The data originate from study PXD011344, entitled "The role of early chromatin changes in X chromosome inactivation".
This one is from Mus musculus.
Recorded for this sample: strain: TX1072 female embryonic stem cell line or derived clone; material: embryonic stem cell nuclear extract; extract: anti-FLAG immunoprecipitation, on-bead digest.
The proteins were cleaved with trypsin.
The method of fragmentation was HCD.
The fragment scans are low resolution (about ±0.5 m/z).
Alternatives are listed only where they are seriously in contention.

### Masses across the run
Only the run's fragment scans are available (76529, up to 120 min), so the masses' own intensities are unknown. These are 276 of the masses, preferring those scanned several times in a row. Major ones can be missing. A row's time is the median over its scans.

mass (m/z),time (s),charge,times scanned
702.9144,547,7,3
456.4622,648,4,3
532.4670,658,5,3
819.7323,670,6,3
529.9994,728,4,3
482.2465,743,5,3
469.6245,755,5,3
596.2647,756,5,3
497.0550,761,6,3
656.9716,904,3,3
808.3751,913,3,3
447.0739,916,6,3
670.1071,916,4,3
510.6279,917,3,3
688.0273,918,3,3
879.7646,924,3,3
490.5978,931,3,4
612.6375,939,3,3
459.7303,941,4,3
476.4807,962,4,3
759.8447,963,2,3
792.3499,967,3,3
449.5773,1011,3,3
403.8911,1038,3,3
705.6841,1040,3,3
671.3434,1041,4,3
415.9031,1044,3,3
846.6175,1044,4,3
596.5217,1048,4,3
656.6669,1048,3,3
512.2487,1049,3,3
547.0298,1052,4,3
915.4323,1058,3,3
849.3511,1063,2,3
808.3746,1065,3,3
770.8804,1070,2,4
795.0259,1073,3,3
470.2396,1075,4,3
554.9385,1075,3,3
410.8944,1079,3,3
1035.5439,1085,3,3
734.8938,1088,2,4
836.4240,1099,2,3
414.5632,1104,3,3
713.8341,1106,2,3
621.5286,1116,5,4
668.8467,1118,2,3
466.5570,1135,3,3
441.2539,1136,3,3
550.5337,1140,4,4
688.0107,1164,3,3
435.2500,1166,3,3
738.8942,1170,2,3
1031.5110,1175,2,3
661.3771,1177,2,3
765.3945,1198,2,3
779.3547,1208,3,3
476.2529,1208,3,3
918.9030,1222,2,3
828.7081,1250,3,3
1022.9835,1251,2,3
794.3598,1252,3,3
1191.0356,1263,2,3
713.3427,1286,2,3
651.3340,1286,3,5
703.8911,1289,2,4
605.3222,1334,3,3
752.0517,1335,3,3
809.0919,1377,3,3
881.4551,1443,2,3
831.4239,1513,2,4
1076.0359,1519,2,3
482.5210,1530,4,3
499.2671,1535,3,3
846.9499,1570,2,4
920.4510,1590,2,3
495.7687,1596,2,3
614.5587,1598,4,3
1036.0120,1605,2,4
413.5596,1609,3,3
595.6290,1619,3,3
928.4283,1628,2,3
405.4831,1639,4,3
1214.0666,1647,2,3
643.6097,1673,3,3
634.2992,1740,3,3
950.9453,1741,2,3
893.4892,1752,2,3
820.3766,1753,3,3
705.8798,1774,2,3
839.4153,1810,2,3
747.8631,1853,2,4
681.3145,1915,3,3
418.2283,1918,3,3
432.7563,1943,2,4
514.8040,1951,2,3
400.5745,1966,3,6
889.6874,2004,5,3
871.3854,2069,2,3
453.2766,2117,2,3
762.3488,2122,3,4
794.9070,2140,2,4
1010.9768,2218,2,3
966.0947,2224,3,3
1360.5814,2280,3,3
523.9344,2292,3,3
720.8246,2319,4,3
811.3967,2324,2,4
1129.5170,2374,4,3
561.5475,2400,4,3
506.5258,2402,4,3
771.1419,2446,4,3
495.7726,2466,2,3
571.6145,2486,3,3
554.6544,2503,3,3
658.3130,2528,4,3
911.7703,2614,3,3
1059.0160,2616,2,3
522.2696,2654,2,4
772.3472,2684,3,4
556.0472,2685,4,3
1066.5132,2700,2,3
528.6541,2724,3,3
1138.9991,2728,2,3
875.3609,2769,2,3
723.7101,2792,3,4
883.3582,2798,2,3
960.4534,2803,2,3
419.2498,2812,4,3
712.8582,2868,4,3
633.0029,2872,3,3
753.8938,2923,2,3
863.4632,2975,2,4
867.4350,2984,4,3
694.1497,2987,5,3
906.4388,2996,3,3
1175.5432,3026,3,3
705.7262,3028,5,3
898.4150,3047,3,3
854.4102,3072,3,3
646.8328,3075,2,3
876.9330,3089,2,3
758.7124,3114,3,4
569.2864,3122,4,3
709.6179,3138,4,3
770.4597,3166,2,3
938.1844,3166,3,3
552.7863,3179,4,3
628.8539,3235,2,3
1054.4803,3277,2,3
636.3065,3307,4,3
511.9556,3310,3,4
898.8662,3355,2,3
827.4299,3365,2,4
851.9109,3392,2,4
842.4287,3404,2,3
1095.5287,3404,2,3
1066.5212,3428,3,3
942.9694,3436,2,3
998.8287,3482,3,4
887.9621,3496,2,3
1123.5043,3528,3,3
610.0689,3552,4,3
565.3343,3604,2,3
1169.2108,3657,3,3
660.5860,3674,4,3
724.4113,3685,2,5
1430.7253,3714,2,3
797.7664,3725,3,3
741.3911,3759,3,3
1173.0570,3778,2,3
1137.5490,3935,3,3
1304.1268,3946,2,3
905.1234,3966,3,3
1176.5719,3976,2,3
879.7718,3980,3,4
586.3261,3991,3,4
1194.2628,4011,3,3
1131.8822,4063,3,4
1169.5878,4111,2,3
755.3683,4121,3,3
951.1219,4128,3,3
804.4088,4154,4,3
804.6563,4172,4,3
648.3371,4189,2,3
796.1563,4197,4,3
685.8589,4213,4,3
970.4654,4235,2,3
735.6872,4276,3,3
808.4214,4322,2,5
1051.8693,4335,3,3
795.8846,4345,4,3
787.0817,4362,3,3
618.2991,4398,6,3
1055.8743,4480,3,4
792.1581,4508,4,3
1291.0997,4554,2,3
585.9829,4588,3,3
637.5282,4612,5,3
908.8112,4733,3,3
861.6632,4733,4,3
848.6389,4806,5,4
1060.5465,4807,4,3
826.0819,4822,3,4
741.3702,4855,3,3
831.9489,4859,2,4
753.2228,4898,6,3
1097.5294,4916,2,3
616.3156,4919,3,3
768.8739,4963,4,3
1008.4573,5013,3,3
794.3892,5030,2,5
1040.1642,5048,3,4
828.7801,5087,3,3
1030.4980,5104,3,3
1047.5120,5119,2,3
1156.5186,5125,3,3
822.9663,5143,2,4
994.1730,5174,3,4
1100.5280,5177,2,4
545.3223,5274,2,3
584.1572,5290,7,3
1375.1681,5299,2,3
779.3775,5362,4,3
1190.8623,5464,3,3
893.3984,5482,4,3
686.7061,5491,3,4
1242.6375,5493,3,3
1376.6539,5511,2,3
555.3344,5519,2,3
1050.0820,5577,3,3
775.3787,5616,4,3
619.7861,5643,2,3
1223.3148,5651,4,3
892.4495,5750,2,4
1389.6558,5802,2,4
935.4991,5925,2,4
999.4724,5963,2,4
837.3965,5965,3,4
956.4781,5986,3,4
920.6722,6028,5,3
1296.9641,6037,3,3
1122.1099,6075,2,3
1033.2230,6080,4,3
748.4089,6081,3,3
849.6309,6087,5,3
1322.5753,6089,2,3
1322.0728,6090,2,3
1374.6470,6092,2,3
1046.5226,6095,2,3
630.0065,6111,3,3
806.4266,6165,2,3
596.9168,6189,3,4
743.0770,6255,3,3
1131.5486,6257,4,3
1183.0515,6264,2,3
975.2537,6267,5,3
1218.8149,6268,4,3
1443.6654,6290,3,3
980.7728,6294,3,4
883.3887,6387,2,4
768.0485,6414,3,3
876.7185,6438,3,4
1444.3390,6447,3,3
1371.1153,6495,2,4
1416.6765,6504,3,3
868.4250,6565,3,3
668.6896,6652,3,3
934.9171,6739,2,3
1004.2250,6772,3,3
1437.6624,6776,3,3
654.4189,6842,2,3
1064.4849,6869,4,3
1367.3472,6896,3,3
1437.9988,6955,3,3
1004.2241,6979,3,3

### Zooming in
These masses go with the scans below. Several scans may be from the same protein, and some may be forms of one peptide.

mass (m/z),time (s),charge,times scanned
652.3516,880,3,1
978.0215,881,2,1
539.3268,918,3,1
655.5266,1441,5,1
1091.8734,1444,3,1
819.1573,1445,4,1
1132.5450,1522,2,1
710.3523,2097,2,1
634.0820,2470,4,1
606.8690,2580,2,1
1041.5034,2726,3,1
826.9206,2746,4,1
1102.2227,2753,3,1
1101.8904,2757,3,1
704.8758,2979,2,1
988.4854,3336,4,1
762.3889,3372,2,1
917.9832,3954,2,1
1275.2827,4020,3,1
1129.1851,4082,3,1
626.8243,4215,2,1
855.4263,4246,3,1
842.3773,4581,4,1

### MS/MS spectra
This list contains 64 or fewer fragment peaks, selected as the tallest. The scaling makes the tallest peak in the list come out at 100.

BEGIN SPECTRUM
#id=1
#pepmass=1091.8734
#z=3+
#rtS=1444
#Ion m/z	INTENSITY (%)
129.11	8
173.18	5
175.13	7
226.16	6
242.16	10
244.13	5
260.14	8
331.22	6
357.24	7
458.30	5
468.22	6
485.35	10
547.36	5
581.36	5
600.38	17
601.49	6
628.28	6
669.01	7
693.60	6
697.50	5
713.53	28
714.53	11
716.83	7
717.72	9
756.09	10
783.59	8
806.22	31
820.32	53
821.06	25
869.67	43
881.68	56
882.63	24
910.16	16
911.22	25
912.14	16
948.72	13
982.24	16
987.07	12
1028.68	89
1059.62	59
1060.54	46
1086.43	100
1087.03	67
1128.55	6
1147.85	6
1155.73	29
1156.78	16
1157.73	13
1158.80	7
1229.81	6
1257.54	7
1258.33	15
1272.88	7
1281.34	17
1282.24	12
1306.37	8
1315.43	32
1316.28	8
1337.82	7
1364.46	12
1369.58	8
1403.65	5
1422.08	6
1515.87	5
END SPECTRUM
Peptide matches:
  STAATDVNGFKPSGSENPKNNGNSADLPLSRK	0.90
From: OTU domain-containing protein 4 (Otud4, B2RRE7)
Peaks accounted for: 129.11 = y1-H2O | 242.16 = b3-H2O | 260.14 = b3 | 331.22 = b4 | 357.24 = y6^2+ | 485.35 = y4-H2O | 547.36 = b6 | 600.38 = y5 | 601.49 = y5 isotope | 628.28 = b7-H2O | 693.60 = y13^2+ | 713.53 = y6 | 714.53 = y6 isotope | 806.22 = y15^2+ | 910.16 = y26^3+ | 982.24 = y28^3+ | 1155.73 = y22^2+ | 1257.54 = y24^2+ | 1281.34 = b26^2+ | 1337.82 = b27^2+ | 1364.46 = y26^2+ | 1403.65 = b15-NH3 | 1422.08 = y27^2+

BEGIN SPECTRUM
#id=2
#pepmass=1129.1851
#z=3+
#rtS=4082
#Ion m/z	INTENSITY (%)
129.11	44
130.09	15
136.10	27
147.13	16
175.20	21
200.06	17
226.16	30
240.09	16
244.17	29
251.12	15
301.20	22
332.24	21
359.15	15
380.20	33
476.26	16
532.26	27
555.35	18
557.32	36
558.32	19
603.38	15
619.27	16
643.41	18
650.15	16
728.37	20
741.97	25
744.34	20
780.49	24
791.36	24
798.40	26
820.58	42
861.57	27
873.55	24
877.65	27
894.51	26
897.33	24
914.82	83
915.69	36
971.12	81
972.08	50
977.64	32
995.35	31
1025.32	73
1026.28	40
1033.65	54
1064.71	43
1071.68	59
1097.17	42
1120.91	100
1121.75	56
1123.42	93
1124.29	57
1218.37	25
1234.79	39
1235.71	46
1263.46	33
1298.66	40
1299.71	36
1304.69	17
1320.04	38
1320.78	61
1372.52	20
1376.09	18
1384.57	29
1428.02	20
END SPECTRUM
Peptide matches:
  [+42.0106]-MDKDSQGLLDSSLMASGTASRSEDEESLAGQK	0.90
From: Microspherule protein 1 (Mcrs1, Q99L90)
Peaks accounted for: 129.11 = y1-H2O | 147.13 = y1 | 332.24 = y3 | 532.26 = b4 | 603.38 = y6 | 619.27 = b5 | 861.57 = y8 or b16^2+ | 977.64 = y19^2+ | 995.35 = b28^3+ | 1071.68 = y31^3+ | 1120.91 = y22^2+ | 1123.42 = precursor-H2O^3+ | 1263.46 = b24^2+ | 1320.04 = y26^2+ | 1384.57 = y27^2+ | 1428.02 = y28^2+

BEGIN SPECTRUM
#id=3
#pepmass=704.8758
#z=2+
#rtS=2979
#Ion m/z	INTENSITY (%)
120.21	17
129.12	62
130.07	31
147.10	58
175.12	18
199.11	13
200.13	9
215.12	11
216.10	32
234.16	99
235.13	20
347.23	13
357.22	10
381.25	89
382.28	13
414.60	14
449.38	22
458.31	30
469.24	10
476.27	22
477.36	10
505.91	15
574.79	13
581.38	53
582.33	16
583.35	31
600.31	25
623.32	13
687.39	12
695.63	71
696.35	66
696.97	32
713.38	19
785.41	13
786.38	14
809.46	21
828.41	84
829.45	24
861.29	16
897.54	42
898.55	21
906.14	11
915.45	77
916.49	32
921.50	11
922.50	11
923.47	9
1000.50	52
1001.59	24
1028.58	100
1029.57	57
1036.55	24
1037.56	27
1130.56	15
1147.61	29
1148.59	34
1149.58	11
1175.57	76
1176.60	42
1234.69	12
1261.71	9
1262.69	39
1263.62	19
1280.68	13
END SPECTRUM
Peptide matches:
  RESLNIDSIFSK	0.99
From: Ubiquitin carboxyl-terminal hydrolase 54 (Usp54, Q8BL06)
Peaks accounted for: 120.21 = Imm-F | 129.12 = a1 or y1-H2O | 147.10 = y1 | 216.10 = y2-H2O | 234.16 = y2 | 357.22 = b6^2+ | 381.25 = y3 | 382.28 = y3 isotope | 458.31 = a4 | 469.24 = b4-NH3 | 476.27 = y4-H2O | 581.38 = y5 | 583.35 = b5-NH3 | 600.31 = b5 | 695.63 = precursor-H2O^2+ | 696.35 = y6 | 713.38 = b6 | 809.46 = y7 | 828.41 = b7 | 829.45 = b7 isotope | 915.45 = b8 | 916.49 = b8 isotope | 923.47 = y8 | 1028.58 = b9 | 1029.57 = b9 isotope | 1036.55 = y9 | 1147.61 = a10 | 1175.57 = b10 | 1176.60 = b10 isotope | 1234.69 = a11 or y11-H2O | 1262.69 = b11 | 1263.62 = b11 isotope

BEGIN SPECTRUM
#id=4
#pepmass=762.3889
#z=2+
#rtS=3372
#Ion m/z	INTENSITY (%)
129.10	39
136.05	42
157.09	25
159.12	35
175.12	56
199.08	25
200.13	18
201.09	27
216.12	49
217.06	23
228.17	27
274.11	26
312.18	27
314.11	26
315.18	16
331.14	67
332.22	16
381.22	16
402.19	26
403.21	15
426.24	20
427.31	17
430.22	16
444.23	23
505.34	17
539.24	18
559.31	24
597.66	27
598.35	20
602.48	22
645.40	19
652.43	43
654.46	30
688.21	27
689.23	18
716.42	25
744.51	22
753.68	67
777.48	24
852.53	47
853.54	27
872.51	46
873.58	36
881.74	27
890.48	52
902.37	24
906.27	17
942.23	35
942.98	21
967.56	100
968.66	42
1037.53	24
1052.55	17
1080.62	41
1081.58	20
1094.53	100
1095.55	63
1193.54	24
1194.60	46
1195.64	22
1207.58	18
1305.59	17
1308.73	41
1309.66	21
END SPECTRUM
Peptide matches:
  ESLNIDSIFSKDR	0.99
From: Ubiquitin carboxyl-terminal hydrolase 54 (Usp54, Q8BL06)
Peaks accounted for: 157.09 = y1-H2O | 175.12 = y1 | 199.08 = b2-H2O | 312.18 = b3-H2O | 426.24 = b4-H2O | 444.23 = b4 | 505.34 = y4 | 652.43 = y5 | 654.46 = y11^2+ or b6-H2O | 753.68 = precursor-H2O^2+ | 852.53 = y7 | 853.54 = y7 isotope | 872.51 = b8 | 967.56 = y8 | 968.66 = y8 isotope | 1080.62 = y9 | 1081.58 = y9 isotope | 1194.60 = y10 | 1195.64 = y10 isotope

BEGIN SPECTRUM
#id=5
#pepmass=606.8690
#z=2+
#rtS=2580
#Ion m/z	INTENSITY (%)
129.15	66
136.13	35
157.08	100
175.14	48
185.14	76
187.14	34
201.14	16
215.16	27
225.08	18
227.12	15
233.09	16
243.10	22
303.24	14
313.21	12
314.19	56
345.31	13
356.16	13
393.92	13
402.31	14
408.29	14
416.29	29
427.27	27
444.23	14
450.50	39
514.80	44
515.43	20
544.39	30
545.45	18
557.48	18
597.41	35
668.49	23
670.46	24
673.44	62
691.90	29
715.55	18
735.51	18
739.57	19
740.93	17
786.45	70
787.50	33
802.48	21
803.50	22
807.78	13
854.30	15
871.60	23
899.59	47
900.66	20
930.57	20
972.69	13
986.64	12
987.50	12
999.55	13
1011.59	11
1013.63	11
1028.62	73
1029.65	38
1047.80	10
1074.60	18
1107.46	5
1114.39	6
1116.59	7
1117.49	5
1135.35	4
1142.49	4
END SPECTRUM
Peptide matches:
  AIELLEKLQR	0.99
From: Protein lin-7 homolog C (Lin7c, O88952)
Peaks accounted for: 157.08 = a2 or y1-H2O | 175.14 = y1 | 185.14 = b2 | 303.24 = y2 | 314.19 = b3 | 393.92 = y6^2+ | 416.29 = y3 | 427.27 = b4 | 450.50 = y7^2+ | 514.80 = y8^2+ | 544.39 = y4 | 597.41 = precursor-H2O^2+ | 673.44 = y5 | 786.45 = y6 | 787.50 = y6 isotope | 899.59 = y7 | 900.66 = y7 isotope | 1011.59 = y8-NH3 | 1028.62 = y8 | 1029.65 = y8 isotope

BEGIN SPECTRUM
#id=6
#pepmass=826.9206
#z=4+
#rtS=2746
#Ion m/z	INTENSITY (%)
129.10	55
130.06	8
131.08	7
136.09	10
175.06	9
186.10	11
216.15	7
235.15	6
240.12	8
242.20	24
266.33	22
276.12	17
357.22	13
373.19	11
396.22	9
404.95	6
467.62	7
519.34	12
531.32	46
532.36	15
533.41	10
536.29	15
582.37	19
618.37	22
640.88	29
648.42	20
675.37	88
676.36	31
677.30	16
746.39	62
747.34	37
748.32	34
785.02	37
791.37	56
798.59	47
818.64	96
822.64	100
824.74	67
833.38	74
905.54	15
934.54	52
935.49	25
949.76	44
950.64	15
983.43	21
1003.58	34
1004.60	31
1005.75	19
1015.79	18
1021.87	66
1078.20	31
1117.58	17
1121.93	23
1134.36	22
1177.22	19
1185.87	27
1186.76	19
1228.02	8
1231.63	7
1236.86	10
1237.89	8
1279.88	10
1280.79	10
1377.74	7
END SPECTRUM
Peptide matches:
  LKDFKETVSNMIHSRPSLASQTSAGSPCVGR isolated at M+1	0.85
  other	0.15
From: Ubiquitin carboxyl-terminal hydrolase 54 (Usp54, Q8BL06)
Peaks accounted for: 175.06 = y1 | 242.20 = b2 | 266.33 = y5^2+ | 357.22 = b3 | 467.62 = y10^2+ | 531.32 = y5 | 532.36 = y5 isotope | 618.37 = y6 | 675.37 = y7 | 676.36 = y7 isotope | 746.39 = y8 | 747.34 = y8 isotope | 824.74 = b22^3+ | 833.38 = y9 | 934.54 = y10 | 935.49 = y10 isotope | 949.76 = y19^2+ | 983.43 = y28^3+ | 1021.87 = y29^3+ | 1078.20 = b19^2+ | 1121.93 = b20^2+ | 1185.87 = b21^2+ | 1279.88 = b23^2+

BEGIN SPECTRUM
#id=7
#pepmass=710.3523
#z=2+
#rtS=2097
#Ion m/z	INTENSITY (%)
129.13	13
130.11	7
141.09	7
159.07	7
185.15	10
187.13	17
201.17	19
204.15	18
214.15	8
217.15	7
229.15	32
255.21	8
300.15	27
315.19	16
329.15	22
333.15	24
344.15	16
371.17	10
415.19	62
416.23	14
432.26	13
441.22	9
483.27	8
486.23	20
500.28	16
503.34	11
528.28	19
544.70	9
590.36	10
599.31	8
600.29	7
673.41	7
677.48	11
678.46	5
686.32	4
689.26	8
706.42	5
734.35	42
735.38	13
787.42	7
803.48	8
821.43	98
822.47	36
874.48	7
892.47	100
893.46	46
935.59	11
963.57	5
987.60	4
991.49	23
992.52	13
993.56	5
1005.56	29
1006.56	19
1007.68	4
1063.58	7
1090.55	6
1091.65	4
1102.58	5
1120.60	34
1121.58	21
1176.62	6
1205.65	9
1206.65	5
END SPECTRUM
Peptide matches:
  ADIDLASGSSAVEGK	0.99
From: OTU domain-containing protein 4 (Otud4, B2RRE7)
Peaks accounted for: 129.13 = y1-H2O | 159.07 = a2 | 187.13 = b2 | 204.15 = y2 | 300.15 = b3 | 315.19 = y3-H2O | 333.15 = y3 | 415.19 = b4 | 416.23 = b4 isotope | 432.26 = y4 | 486.23 = y5-NH3 | 500.28 = a5 | 503.34 = y5 | 528.28 = b5 | 590.36 = y6 | 599.31 = b6 | 677.48 = y7 | 678.46 = y7 isotope | 686.32 = b7 | 734.35 = y8 | 735.38 = y8 isotope | 803.48 = y9-H2O | 821.43 = y9 | 822.47 = y9 isotope | 874.48 = y10-H2O | 892.47 = y10 | 893.46 = y10 isotope | 987.60 = y11-H2O | 1005.56 = y11 | 1006.56 = y11 isotope | 1102.58 = y12-H2O | 1120.60 = y12 | 1121.58 = y12 isotope

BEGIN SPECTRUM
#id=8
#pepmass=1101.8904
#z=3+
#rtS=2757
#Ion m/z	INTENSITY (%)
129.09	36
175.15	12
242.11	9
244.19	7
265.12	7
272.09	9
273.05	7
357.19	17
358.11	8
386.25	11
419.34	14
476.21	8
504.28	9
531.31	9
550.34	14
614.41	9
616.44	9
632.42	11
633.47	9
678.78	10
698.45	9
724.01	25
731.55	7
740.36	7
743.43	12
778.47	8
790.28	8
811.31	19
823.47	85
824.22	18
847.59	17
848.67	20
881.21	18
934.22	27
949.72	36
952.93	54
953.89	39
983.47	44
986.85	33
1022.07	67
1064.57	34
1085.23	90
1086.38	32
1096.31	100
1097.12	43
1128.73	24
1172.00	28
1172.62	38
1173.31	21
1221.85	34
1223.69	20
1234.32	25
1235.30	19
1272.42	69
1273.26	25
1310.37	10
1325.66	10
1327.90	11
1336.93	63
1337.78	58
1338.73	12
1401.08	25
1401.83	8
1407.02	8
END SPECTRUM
Peptide matches:
  LKDFKETVSNMIHSRPSLASQTSAGSPCVGR	0.90
From: Ubiquitin carboxyl-terminal hydrolase 54 (Usp54, Q8BL06)
Peaks accounted for: 175.15 = y1 | 242.11 = b2 | 357.19 = b3 | 476.21 = a4 | 504.28 = b4 | 531.31 = y5 | 614.41 = b5-H2O | 632.42 = b5 | 743.43 = b6-H2O | 848.67 = y25^3+ | 881.21 = y18^2+ | 949.72 = y19^2+ | 983.47 = y28^3+ | 1064.57 = y30^3+ | 1096.31 = precursor-H2O^3+ | 1128.73 = y22^2+ | 1172.00 = y23^2+ | 1221.85 = y24^2+ | 1272.42 = y25^2+ | 1336.93 = y26^2+ | 1401.08 = y27^2+ | 1407.02 = b12

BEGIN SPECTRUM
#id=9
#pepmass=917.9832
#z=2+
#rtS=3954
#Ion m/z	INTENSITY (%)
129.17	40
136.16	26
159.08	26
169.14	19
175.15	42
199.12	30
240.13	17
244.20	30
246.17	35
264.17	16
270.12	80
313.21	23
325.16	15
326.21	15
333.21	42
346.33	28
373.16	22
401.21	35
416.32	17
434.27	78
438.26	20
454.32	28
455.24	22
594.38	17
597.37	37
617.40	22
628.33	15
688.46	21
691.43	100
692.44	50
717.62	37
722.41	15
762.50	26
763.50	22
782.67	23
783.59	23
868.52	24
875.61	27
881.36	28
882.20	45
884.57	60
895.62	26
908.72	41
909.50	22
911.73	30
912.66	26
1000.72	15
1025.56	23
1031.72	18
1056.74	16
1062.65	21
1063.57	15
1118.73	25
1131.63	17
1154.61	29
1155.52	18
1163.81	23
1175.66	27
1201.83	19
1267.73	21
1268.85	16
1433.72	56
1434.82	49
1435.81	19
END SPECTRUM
Peptide matches:
  TPAMPFASYGLHTSLLK isolated at M+1	0.80
  other	0.20
From: Sphingomyelin phosphodiesterase 4 (Smpd4, Q6ZPR5), if the peptide is right
Peaks accounted for: 129.17 = y1-H2O | 136.16 = Imm-Y | 199.12 = b2 | 270.12 = b3 | 373.16 = y3 or a4 | 401.21 = b4 | 617.40 = a6 | 717.62 = y13^2+ | 868.52 = y8 | 908.72 = precursor-H2O^2+ | 1031.72 = y9 | 1118.73 = y10 | 1433.72 = y13 | 1434.82 = y13 isotope

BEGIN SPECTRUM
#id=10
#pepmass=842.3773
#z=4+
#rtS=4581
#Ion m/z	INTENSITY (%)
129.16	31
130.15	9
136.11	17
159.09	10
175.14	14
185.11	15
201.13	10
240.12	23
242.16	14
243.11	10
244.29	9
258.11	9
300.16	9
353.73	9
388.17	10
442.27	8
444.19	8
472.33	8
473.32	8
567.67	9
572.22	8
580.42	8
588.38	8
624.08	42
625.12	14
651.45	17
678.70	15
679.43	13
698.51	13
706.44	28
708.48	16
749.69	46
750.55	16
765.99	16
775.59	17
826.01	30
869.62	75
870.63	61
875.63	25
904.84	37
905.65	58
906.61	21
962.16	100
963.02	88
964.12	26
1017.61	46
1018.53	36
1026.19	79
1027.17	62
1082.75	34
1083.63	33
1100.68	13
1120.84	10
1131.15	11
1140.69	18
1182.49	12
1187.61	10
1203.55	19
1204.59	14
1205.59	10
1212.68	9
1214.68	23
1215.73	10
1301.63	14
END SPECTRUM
Peptide matches:
  EKPSPSMFGELLQNASTM[+15.9949]GD[-18.0106]LRNCPSNCGER	0.25
  other	0.75
From: Ubiquitin carboxyl-terminal hydrolase 54 (Usp54, Q8BL06), if the peptide is right
Peaks accounted for: 175.14 = y1 | 240.12 = b2-H2O | 258.11 = b2 | 442.27 = b4 | 775.59 = y14^2+ | 826.01 = y15^2+ | 869.62 = y16^2+ | 904.84 = y17^2+ | 962.16 = y18^2+ | 1026.19 = y19^2+ | 1082.75 = y20^2+ | 1203.55 = b11 or y22^2+

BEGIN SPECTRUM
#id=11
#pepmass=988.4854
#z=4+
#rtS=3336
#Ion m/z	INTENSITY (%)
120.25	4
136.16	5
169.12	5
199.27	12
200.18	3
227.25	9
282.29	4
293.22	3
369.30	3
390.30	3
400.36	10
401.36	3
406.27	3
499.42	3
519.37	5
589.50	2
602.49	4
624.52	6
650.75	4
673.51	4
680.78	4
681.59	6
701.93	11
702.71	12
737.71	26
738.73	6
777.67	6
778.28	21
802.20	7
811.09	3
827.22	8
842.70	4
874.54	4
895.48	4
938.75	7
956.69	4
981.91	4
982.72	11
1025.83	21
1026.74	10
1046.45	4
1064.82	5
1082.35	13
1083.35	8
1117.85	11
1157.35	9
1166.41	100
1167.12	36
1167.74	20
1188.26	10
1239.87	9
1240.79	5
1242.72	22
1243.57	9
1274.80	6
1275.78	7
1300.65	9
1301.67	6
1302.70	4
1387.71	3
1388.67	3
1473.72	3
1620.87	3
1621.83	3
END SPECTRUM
Peptide matches:
  LLYEIQNRDEQAFPALSSSSVSQSPSQNSNACVPRK	0.99
From: OTU domain-containing protein 4 (Otud4, B2RRE7)
Peaks accounted for: 120.25 = Imm-F | 136.16 = Imm-Y | 199.27 = a2 | 227.25 = b2 | 390.30 = b3 | 400.36 = y3 | 401.36 = y3 isotope | 499.42 = y4 | 519.37 = b4 | 673.51 = y6 | 701.93 = b11^2+ | 737.71 = b12^2+ | 811.09 = b13^2+ | 827.22 = y24^3+ | 938.75 = y18^2+ | 981.91 = y19^2+ | 1025.83 = y20^2+ | 1064.82 = y30^3+ | 1082.35 = y21^2+ or b19^2+ | 1117.85 = y22^2+ | 1157.35 = y23-H2O^2+ | 1166.41 = y23^2+ | 1188.26 = y33^3+ | 1239.87 = y24^2+ | 1242.72 = y34^3+ | 1274.80 = b10 | 1300.65 = y12 | 1301.67 = y12 isotope | 1387.71 = y13 | 1388.67 = y13 isotope | 1473.72 = b12 | 1620.87 = b13 | 1621.83 = b13 isotope

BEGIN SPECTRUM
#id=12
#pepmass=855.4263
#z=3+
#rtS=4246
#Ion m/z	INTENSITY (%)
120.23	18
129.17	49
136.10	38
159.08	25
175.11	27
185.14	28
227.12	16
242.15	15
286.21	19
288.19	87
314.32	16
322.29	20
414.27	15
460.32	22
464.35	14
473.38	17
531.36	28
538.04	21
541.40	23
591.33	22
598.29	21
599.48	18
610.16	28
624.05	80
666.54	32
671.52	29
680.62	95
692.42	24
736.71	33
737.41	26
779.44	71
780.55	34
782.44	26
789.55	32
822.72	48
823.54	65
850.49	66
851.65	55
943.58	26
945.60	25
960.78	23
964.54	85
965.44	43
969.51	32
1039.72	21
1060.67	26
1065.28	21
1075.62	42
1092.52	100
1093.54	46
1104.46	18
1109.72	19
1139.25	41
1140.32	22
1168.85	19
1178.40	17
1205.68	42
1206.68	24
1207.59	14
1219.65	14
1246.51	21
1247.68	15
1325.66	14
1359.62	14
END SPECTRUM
Peptide matches:
  REKPSPSMFGELLQNASTMGDLR	0.99
From: Ubiquitin carboxyl-terminal hydrolase 54 (Usp54, Q8BL06)
Peaks accounted for: 120.23 = Imm-F | 129.17 = a1 | 175.11 = y1 | 286.21 = b2 | 288.19 = y2 | 414.27 = b3 | 460.32 = y4 | 591.33 = y5 | 598.29 = b5 | 624.05 = b11^2+ | 671.52 = b12-H2O^2+ | 680.62 = b12^2+ | 692.42 = y6 | 736.71 = b13^2+ | 779.44 = y7 | 780.55 = y7 isotope | 782.44 = b7 | 850.49 = y8 | 964.54 = y9 | 965.44 = y9 isotope | 1060.67 = b9 | 1092.52 = y10 | 1093.54 = y10 isotope | 1139.25 = b21^2+ | 1205.68 = y11 | 1206.68 = y11 isotope | 1246.51 = b11 | 1247.68 = b11 isotope | 1359.62 = b12

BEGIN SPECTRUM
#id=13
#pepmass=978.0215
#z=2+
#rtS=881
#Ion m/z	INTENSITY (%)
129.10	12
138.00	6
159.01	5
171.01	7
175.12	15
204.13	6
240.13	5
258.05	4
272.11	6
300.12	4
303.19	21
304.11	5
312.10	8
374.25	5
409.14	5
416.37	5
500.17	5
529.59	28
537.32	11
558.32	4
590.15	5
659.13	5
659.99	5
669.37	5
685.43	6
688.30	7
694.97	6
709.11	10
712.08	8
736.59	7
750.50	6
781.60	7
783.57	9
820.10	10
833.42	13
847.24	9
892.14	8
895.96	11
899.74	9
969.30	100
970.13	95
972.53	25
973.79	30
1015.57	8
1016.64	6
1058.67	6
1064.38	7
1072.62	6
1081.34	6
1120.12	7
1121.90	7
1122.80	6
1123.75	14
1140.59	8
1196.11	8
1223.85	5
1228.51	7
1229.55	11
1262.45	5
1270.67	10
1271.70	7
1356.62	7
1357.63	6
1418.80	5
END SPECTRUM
Peptide matches:
  LWGTARPGSHLLEQHPR	0.99
From: Ubiquitin carboxyl-terminal hydrolase 54 (Usp54, Q8BL06)
Peaks accounted for: 159.01 = Imm-W | 175.12 = y1 | 300.12 = b2 | 409.14 = y3 | 537.32 = y4 | 685.43 = b6 | 833.42 = b15-H2O^2+ | 969.30 = precursor-H2O^2+ | 1270.67 = y11 | 1418.80 = b13

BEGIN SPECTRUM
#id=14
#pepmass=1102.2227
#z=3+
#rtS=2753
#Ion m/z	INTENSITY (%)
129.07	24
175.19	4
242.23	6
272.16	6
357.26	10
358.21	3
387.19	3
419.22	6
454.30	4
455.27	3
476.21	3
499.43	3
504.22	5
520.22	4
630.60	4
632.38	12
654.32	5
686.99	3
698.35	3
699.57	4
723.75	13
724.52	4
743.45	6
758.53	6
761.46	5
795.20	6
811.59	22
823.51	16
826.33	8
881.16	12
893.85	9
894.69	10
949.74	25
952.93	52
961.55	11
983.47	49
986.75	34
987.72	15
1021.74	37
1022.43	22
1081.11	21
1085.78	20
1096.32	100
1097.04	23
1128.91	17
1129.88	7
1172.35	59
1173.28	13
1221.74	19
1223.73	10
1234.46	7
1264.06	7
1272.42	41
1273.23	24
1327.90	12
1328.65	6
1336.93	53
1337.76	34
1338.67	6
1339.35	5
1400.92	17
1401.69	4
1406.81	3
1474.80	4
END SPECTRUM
Peptide matches:
  LKDFKETVSNMIHSRPSLASQ[+0.9840]TSAGSPCVGR	0.15
  LKDFKETVSNMIHSRPSLASQTSAGSPCVGR isolated at M+1	0.15
  other	0.70
From: Ubiquitin carboxyl-terminal hydrolase 54 (Usp54, Q8BL06), if the peptide is right
Peaks accounted for (top candidate): 175.19 = y1 | 242.23 = b2 | 357.26 = b3 | 358.21 = b3 isotope | 476.21 = a4 | 504.22 = b4 | 632.38 = b5 | 743.45 = b6-H2O | 761.46 = b6 | 893.85 = b15^2+ | 949.74 = y19^2+ | 961.55 = b8 | 983.47 = y28^3+ | 1021.74 = y29^3+ | 1096.32 = precursor-H2O^3+ | 1128.91 = y22^2+ | 1172.35 = y23^2+ | 1221.74 = y13 | 1272.42 = y25^2+ | 1336.93 = y26^2+ | 1406.81 = b12 | 1474.80 = y28^2+

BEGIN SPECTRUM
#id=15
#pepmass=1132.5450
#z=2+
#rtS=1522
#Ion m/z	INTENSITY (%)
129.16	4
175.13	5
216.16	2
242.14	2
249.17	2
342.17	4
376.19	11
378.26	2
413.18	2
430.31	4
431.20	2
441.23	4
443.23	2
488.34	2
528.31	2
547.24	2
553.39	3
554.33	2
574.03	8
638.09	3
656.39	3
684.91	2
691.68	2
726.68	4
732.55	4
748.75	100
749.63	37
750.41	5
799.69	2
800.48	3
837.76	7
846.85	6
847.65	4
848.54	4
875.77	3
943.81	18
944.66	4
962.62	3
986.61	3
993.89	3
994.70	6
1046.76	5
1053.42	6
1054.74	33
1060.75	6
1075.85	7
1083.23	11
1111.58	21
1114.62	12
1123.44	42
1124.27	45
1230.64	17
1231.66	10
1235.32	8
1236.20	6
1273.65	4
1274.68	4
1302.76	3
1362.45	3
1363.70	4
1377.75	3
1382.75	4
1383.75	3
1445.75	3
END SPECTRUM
Peptide matches:
  EFTPDEVSKPTANDIKDGGSR isolated at M+1	0.98
From: Ubiquitin carboxyl-terminal hydrolase 54 (Usp54, Q8BL06)
Peaks accounted for: 175.13 = y1 | 249.17 = a2 | 376.19 = y4 | 378.26 = b3 | 732.55 = y7 | 800.48 = b7-H2O | 943.81 = y18^2+ | 1123.44 = precursor-H2O^2+ | 1230.64 = y12 | 1274.68 = a12 | 1302.76 = b12 | 1445.75 = y14

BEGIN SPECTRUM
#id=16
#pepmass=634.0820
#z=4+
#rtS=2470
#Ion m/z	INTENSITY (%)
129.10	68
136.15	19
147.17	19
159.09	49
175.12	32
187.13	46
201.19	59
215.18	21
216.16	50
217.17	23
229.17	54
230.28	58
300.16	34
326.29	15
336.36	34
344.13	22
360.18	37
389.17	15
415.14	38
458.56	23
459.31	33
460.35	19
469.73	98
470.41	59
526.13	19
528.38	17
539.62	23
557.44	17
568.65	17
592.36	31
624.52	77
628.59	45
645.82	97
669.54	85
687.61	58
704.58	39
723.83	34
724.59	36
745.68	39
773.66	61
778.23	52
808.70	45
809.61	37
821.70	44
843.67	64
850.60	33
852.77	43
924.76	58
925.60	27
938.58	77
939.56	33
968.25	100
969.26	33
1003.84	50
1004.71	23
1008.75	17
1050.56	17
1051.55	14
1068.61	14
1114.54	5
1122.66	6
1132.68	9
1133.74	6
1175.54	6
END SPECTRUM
Against scan 7, the neutral mass is about 1113.61 Da heavier. Recurring here: that scan's b2, b3, b4 and b5.
Peptide matches:
  ADIDLASGSSAVEGKGHPPTQILNR	0.99
From: OTU domain-containing protein 4 (Otud4, B2RRE7)
Peaks accounted for: 159.09 = a2 | 175.12 = y1 | 187.13 = b2 | 300.16 = b3 | 415.14 = b4 | 528.38 = b5 | 539.62 = y15^3+ | 568.65 = y16^3+ | 645.82 = y19^3+ | 669.54 = y20^3+ | 723.83 = y13^2+ | 745.68 = y22^3+ | 773.66 = y14^2+ | 821.70 = y24^3+ | 852.77 = y16^2+ | 924.76 = y18^2+ | 938.58 = y8 | 939.56 = y8 isotope | 968.25 = y19^2+ | 1003.84 = y20^2+ | 1132.68 = y10 | 1133.74 = y10 isotope

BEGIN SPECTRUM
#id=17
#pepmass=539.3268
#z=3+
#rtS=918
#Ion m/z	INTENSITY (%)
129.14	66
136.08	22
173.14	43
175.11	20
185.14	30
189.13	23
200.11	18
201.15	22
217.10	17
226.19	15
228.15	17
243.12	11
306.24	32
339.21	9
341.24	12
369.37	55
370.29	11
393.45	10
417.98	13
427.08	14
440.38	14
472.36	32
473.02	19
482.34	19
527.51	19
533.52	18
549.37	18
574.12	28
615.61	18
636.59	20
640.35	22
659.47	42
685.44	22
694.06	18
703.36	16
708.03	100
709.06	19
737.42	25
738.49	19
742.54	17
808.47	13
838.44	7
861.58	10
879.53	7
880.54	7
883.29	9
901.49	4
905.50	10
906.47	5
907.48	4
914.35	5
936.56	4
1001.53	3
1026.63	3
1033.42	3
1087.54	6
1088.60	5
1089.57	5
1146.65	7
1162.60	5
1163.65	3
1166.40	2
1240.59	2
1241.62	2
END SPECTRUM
Peptide matches:
  NLNKPIKAPSALPPR	0.99
From: OTU domain-containing protein 4 (Otud4, B2RRE7)
Peaks accounted for: 175.11 = y1 | 185.14 = y3^2+ | 200.11 = a2 | 228.15 = b2 | 369.37 = y7^2+ | 440.38 = b8^2+ | 482.34 = y4 | 533.52 = precursor-H2O^3+ | 549.37 = b5-H2O | 574.12 = y11^2+ | 615.61 = b12-H2O^2+ | 640.35 = y6 | 737.42 = y7 | 742.54 = y14-H2O^2+ | 808.47 = y8 or b7 | 879.53 = b8 | 936.56 = y9 | 1146.65 = y11

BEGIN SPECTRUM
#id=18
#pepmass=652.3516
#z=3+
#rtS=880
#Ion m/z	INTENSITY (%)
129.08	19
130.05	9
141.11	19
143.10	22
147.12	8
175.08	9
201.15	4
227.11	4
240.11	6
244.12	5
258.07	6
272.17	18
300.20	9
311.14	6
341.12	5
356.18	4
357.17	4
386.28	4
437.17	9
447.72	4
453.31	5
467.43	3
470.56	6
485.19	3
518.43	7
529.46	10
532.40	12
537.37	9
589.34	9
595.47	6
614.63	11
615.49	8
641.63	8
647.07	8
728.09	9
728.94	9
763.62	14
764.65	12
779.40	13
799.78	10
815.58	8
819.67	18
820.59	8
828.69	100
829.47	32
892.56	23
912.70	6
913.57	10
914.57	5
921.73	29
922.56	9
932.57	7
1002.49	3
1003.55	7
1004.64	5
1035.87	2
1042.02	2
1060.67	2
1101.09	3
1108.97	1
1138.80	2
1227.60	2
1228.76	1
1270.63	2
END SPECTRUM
Same neutral mass as scan 13, in a different charge state and at about the same time. Recurring here: that scan's b2, y1, y4 and y11.
Peptide matches:
  LWGTARPGSHLLEQHPR	0.99
From: Ubiquitin carboxyl-terminal hydrolase 54 (Usp54, Q8BL06)
Peaks accounted for: 175.08 = y1 | 272.17 = y2 | 300.20 = b2 | 357.17 = b3 | 532.40 = b10^2+ | 537.37 = y4 | 779.40 = y6 | 799.78 = y14^2+ | 819.67 = y15-H2O^2+ | 828.69 = y15^2+ | 892.56 = y7 | 921.73 = y16^2+ | 1270.63 = y11

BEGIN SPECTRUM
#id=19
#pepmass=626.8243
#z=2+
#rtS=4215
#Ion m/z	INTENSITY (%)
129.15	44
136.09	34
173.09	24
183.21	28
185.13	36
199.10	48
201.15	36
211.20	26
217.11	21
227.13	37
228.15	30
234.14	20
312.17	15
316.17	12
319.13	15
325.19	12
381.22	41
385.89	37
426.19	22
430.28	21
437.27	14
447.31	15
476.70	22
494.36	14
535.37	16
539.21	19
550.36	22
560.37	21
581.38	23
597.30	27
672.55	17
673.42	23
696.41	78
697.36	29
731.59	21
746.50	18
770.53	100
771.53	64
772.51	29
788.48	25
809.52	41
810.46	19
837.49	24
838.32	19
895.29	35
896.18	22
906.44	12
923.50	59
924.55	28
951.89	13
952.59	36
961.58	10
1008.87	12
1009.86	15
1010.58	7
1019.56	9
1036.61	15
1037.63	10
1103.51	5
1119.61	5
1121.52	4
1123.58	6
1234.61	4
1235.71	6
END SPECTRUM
Against scan 3, this peptide measures about 156.10 Da lighter. The peaks in common include that scan's y2, y3, y5, y6, y7, y8 and y9. Moved by the same mass: scan 3's b10 to 1019.56 (b9 here).
Peptide matches:
  ESLNIDSIFSK	0.99
From: Ubiquitin carboxyl-terminal hydrolase 54 (Usp54, Q8BL06)
Peaks accounted for: 129.15 = y1-H2O | 199.10 = b2-H2O | 217.11 = b2 | 234.14 = y2 | 312.17 = b3-H2O | 381.22 = y3 | 426.19 = b4-H2O | 494.36 = y4 | 539.21 = b5-H2O | 581.38 = y5 | 696.41 = y6 | 697.36 = y6 isotope | 809.52 = y7 | 810.46 = y7 isotope | 906.44 = y8-NH3 | 923.50 = y8 | 924.55 = y8 isotope | 1019.56 = b9 | 1036.61 = y9 | 1037.63 = y9 isotope | 1123.58 = y10

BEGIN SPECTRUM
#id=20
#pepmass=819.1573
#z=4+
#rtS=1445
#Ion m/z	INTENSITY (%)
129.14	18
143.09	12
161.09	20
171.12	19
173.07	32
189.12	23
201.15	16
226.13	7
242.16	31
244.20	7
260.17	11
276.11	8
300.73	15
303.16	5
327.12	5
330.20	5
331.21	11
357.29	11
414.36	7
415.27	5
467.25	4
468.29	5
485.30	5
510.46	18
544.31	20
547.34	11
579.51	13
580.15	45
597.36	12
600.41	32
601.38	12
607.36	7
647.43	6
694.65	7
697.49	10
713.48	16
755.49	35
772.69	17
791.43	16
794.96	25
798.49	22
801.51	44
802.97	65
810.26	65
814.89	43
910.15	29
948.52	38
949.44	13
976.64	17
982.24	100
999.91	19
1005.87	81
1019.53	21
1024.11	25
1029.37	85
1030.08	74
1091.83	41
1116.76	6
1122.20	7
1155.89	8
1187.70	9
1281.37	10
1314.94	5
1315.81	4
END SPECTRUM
Same neutral mass as scan 1, at another charge and at about the same time. The peaks in common include that scan's b6, b26^2+, y5, y6, y6^2+, y22^2+, y26^3+ and y28^3+.
Peptide matches:
  STAATDVNGFKPSGSENPKNNGNSADLPLSRK	0.99
From: OTU domain-containing protein 4 (Otud4, B2RRE7)
Peaks accounted for: 129.14 = y1-H2O | 161.09 = a2 | 171.12 = b2-H2O | 189.12 = b2 | 242.16 = b3-H2O | 260.17 = b3 | 300.73 = y5^2+ | 331.21 = b4 | 357.29 = y6^2+ | 485.30 = y4-H2O | 547.34 = b6 | 579.51 = y11^2+ | 600.41 = y5 | 601.38 = y5 isotope | 713.48 = y6 | 814.89 = precursor-H2O^4+ | 910.15 = y26^3+ | 948.52 = y27^3+ | 982.24 = y28^3+ | 1005.87 = y29^3+ | 1029.37 = y30^3+ | 1091.83 = y21^2+ | 1155.89 = y22^2+ | 1281.37 = b26^2+ | 1314.94 = y25^2+

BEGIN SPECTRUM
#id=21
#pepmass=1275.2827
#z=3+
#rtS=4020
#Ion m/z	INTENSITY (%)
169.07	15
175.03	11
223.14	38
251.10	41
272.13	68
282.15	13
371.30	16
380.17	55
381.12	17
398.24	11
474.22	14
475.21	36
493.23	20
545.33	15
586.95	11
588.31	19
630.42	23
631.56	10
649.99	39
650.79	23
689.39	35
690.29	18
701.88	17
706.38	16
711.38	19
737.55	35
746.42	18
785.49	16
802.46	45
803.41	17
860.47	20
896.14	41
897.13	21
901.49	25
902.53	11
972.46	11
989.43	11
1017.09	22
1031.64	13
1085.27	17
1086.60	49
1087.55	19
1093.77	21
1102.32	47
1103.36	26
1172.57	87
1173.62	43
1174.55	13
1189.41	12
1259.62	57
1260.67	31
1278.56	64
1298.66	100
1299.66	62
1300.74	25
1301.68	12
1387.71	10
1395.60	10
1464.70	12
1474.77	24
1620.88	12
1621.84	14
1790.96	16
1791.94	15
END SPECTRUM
Peptide matches:
  LLYEIQNRDEQAFPALSSSSVSQSPSQNSNACVPR isolated at M+1	0.80
  other	0.20
From: OTU domain-containing protein 4 (Otud4, B2RRE7), if the peptide is right
Peaks accounted for: 175.03 = y1 | 272.13 = y2 | 371.30 = y3 | 474.22 = y4 | 545.33 = y5 | 586.95 = y11^2+ | 630.42 = y12^2+ | 701.88 = b11^2+ | 737.55 = b12^2+ | 746.42 = y7 | 860.47 = y8 | 1102.32 = y22^2+ | 1172.57 = y11 | 1173.62 = y11 isotope | 1259.62 = y12 | 1260.67 = y12 isotope | 1387.71 = y13 | 1474.77 = y14 | 1620.88 = b13 | 1621.84 = b13 isotope

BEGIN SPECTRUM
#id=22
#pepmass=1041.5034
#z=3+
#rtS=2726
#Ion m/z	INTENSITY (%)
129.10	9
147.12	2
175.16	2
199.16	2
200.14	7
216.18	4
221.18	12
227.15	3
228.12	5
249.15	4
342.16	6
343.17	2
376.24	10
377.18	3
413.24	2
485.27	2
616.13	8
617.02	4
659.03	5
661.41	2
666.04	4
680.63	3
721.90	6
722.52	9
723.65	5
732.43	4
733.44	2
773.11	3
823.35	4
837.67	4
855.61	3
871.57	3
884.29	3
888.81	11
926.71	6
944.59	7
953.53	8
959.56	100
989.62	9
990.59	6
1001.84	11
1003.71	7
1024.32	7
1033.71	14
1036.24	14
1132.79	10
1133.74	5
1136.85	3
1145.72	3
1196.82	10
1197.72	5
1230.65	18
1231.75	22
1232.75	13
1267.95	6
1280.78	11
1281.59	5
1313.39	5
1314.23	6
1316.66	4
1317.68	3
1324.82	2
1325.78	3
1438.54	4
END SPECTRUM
Peptide matches:
  TFPEDAAKEFTPDEVSKPTANDIKDGGSR	0.99
From: Ubiquitin carboxyl-terminal hydrolase 54 (Usp54, Q8BL06)
Peaks accounted for: 175.16 = y1 | 221.18 = a2 | 249.15 = b2 | 376.24 = y4 | 377.18 = y4 isotope | 616.13 = y12^2+ | 661.41 = b6 | 773.11 = y15^2+ | 837.67 = y16^2+ | 989.62 = b9 | 990.59 = b9 isotope | 1230.65 = y12 | 1231.75 = y23^2+ | 1324.82 = y25^2+

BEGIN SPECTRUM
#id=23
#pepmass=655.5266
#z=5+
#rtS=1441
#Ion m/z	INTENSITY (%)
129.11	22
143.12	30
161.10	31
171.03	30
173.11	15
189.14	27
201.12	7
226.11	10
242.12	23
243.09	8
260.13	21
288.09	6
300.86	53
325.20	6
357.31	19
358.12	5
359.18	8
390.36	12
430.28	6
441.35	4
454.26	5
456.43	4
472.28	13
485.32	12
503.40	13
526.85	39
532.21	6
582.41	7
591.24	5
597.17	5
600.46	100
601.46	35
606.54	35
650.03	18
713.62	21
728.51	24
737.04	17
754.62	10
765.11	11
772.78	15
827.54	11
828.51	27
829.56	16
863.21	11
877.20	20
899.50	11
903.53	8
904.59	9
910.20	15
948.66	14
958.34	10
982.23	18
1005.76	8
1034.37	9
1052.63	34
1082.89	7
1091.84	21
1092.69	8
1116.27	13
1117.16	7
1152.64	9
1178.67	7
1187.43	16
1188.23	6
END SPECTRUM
The same neutral mass as scan 1, in a different charge state and at about the same time. The peaks in common include scan 1's b3, y5, y6, y6^2+, y26^3+ and y28^3+.
Peptide matches:
  STAATDVNGFKPSGSENPKNNGNSADLPLSRK	0.90
From: OTU domain-containing protein 4 (Otud4, B2RRE7)
Peaks accounted for: 129.11 = y1-H2O | 161.10 = a2 | 171.03 = b2-H2O | 189.14 = b2 | 242.12 = b3-H2O | 260.13 = b3 | 300.86 = y5^2+ | 357.31 = y6^2+ | 390.36 = y3 | 485.32 = y4-H2O | 503.40 = y4 | 582.41 = y5-H2O | 600.46 = y5 | 601.46 = y5 isotope | 713.62 = y6 | 828.51 = y7 | 829.56 = y7 isotope | 863.21 = y16^2+ | 877.20 = y25^3+ | 899.50 = y8 | 910.20 = y26^3+ | 982.23 = y28^3+ | 1005.76 = y29^3+ | 1091.84 = y21^2+

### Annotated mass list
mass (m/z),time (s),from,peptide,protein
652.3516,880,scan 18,LWGTARPGSHLLEQHPR,Usp54
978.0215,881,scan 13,LWGTARPGSHLLEQHPR,Usp54
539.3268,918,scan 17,NLNKPIKAPSALPPR,Otud4
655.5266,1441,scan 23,STAATDVNGFKPSGSENPKNNGNSADLPLSRK,Otud4
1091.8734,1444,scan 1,STAATDVNGFKPSGSENPKNNGNSADLPLSRK,Otud4
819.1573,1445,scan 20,STAATDVNGFKPSGSENPKNNGNSADLPLSRK,Otud4
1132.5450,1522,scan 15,EFTPDEVSKPTANDIKDGGSR isolated at M+1,Usp54
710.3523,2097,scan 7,ADIDLASGSSAVEGK,Otud4
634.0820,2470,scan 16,ADIDLASGSSAVEGKGHPPTQILNR,Otud4
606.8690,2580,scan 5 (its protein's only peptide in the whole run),AIELLEKLQR,Lin7c (rests on one peptide)
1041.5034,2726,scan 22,TFPEDAAKEFTPDEVSKPTANDIKDGGSR,Usp54
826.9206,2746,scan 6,LKDFKETVSNMIHSRPSLASQTSAGSPCVGR isolated at M+1,Usp54
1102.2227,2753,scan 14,LKDFKETVSNMIHSRPSLASQ[+0.9840]TSAGSPCVGR (only a guess),"Usp54, if the peptide is right"
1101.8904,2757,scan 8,LKDFKETVSNMIHSRPSLASQTSAGSPCVGR,Usp54
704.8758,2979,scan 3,RESLNIDSIFSK,Usp54
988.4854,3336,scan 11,LLYEIQNRDEQAFPALSSSSVSQSPSQNSNACVPRK,Otud4
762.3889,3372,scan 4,ESLNIDSIFSKDR,Usp54
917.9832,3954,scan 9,TPAMPFASYGLHTSLLK isolated at M+1 (uncertain),"Smpd4, if the peptide is right"
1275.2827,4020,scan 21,LLYEIQNRDEQAFPALSSSSVSQSPSQNSNACVPR isolated at M+1 (uncertain),"Otud4, if the peptide is right"
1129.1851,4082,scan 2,[+42.0106]-MDKDSQGLLDSSLMASGTASRSEDEESLAGQK,Mcrs1
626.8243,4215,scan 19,ESLNIDSIFSK,Usp54
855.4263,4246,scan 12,REKPSPSMFGELLQNASTMGDLR,Usp54
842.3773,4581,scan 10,EKPSPSMFGELLQNASTM[+15.9949]GD[-18.0106]LRNCPSNCGER (only a guess),"Usp54, if the peptide is right"

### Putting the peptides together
- Scans 1, 7, 11, 16, 17, 20 and 23: 5 peptides of OTU domain-containing protein 4 (Otud4, B2RRE7). These scans cover residues 213-244, 364-378, 457-492 and 940-964 of its 1107 residues. Scan 21 may belong here too.
- Scans 3, 4, 6, 8, 12, 13, 15, 18, 19 and 22: 8 peptides of Ubiquitin carboxyl-terminal hydrolase 54 (Usp54, Q8BL06). These scans cover residues 201-223, 447-477, 522-535, 546-574 and 579-595 of its 1588 residues. Scans 10 and 14 may belong here too.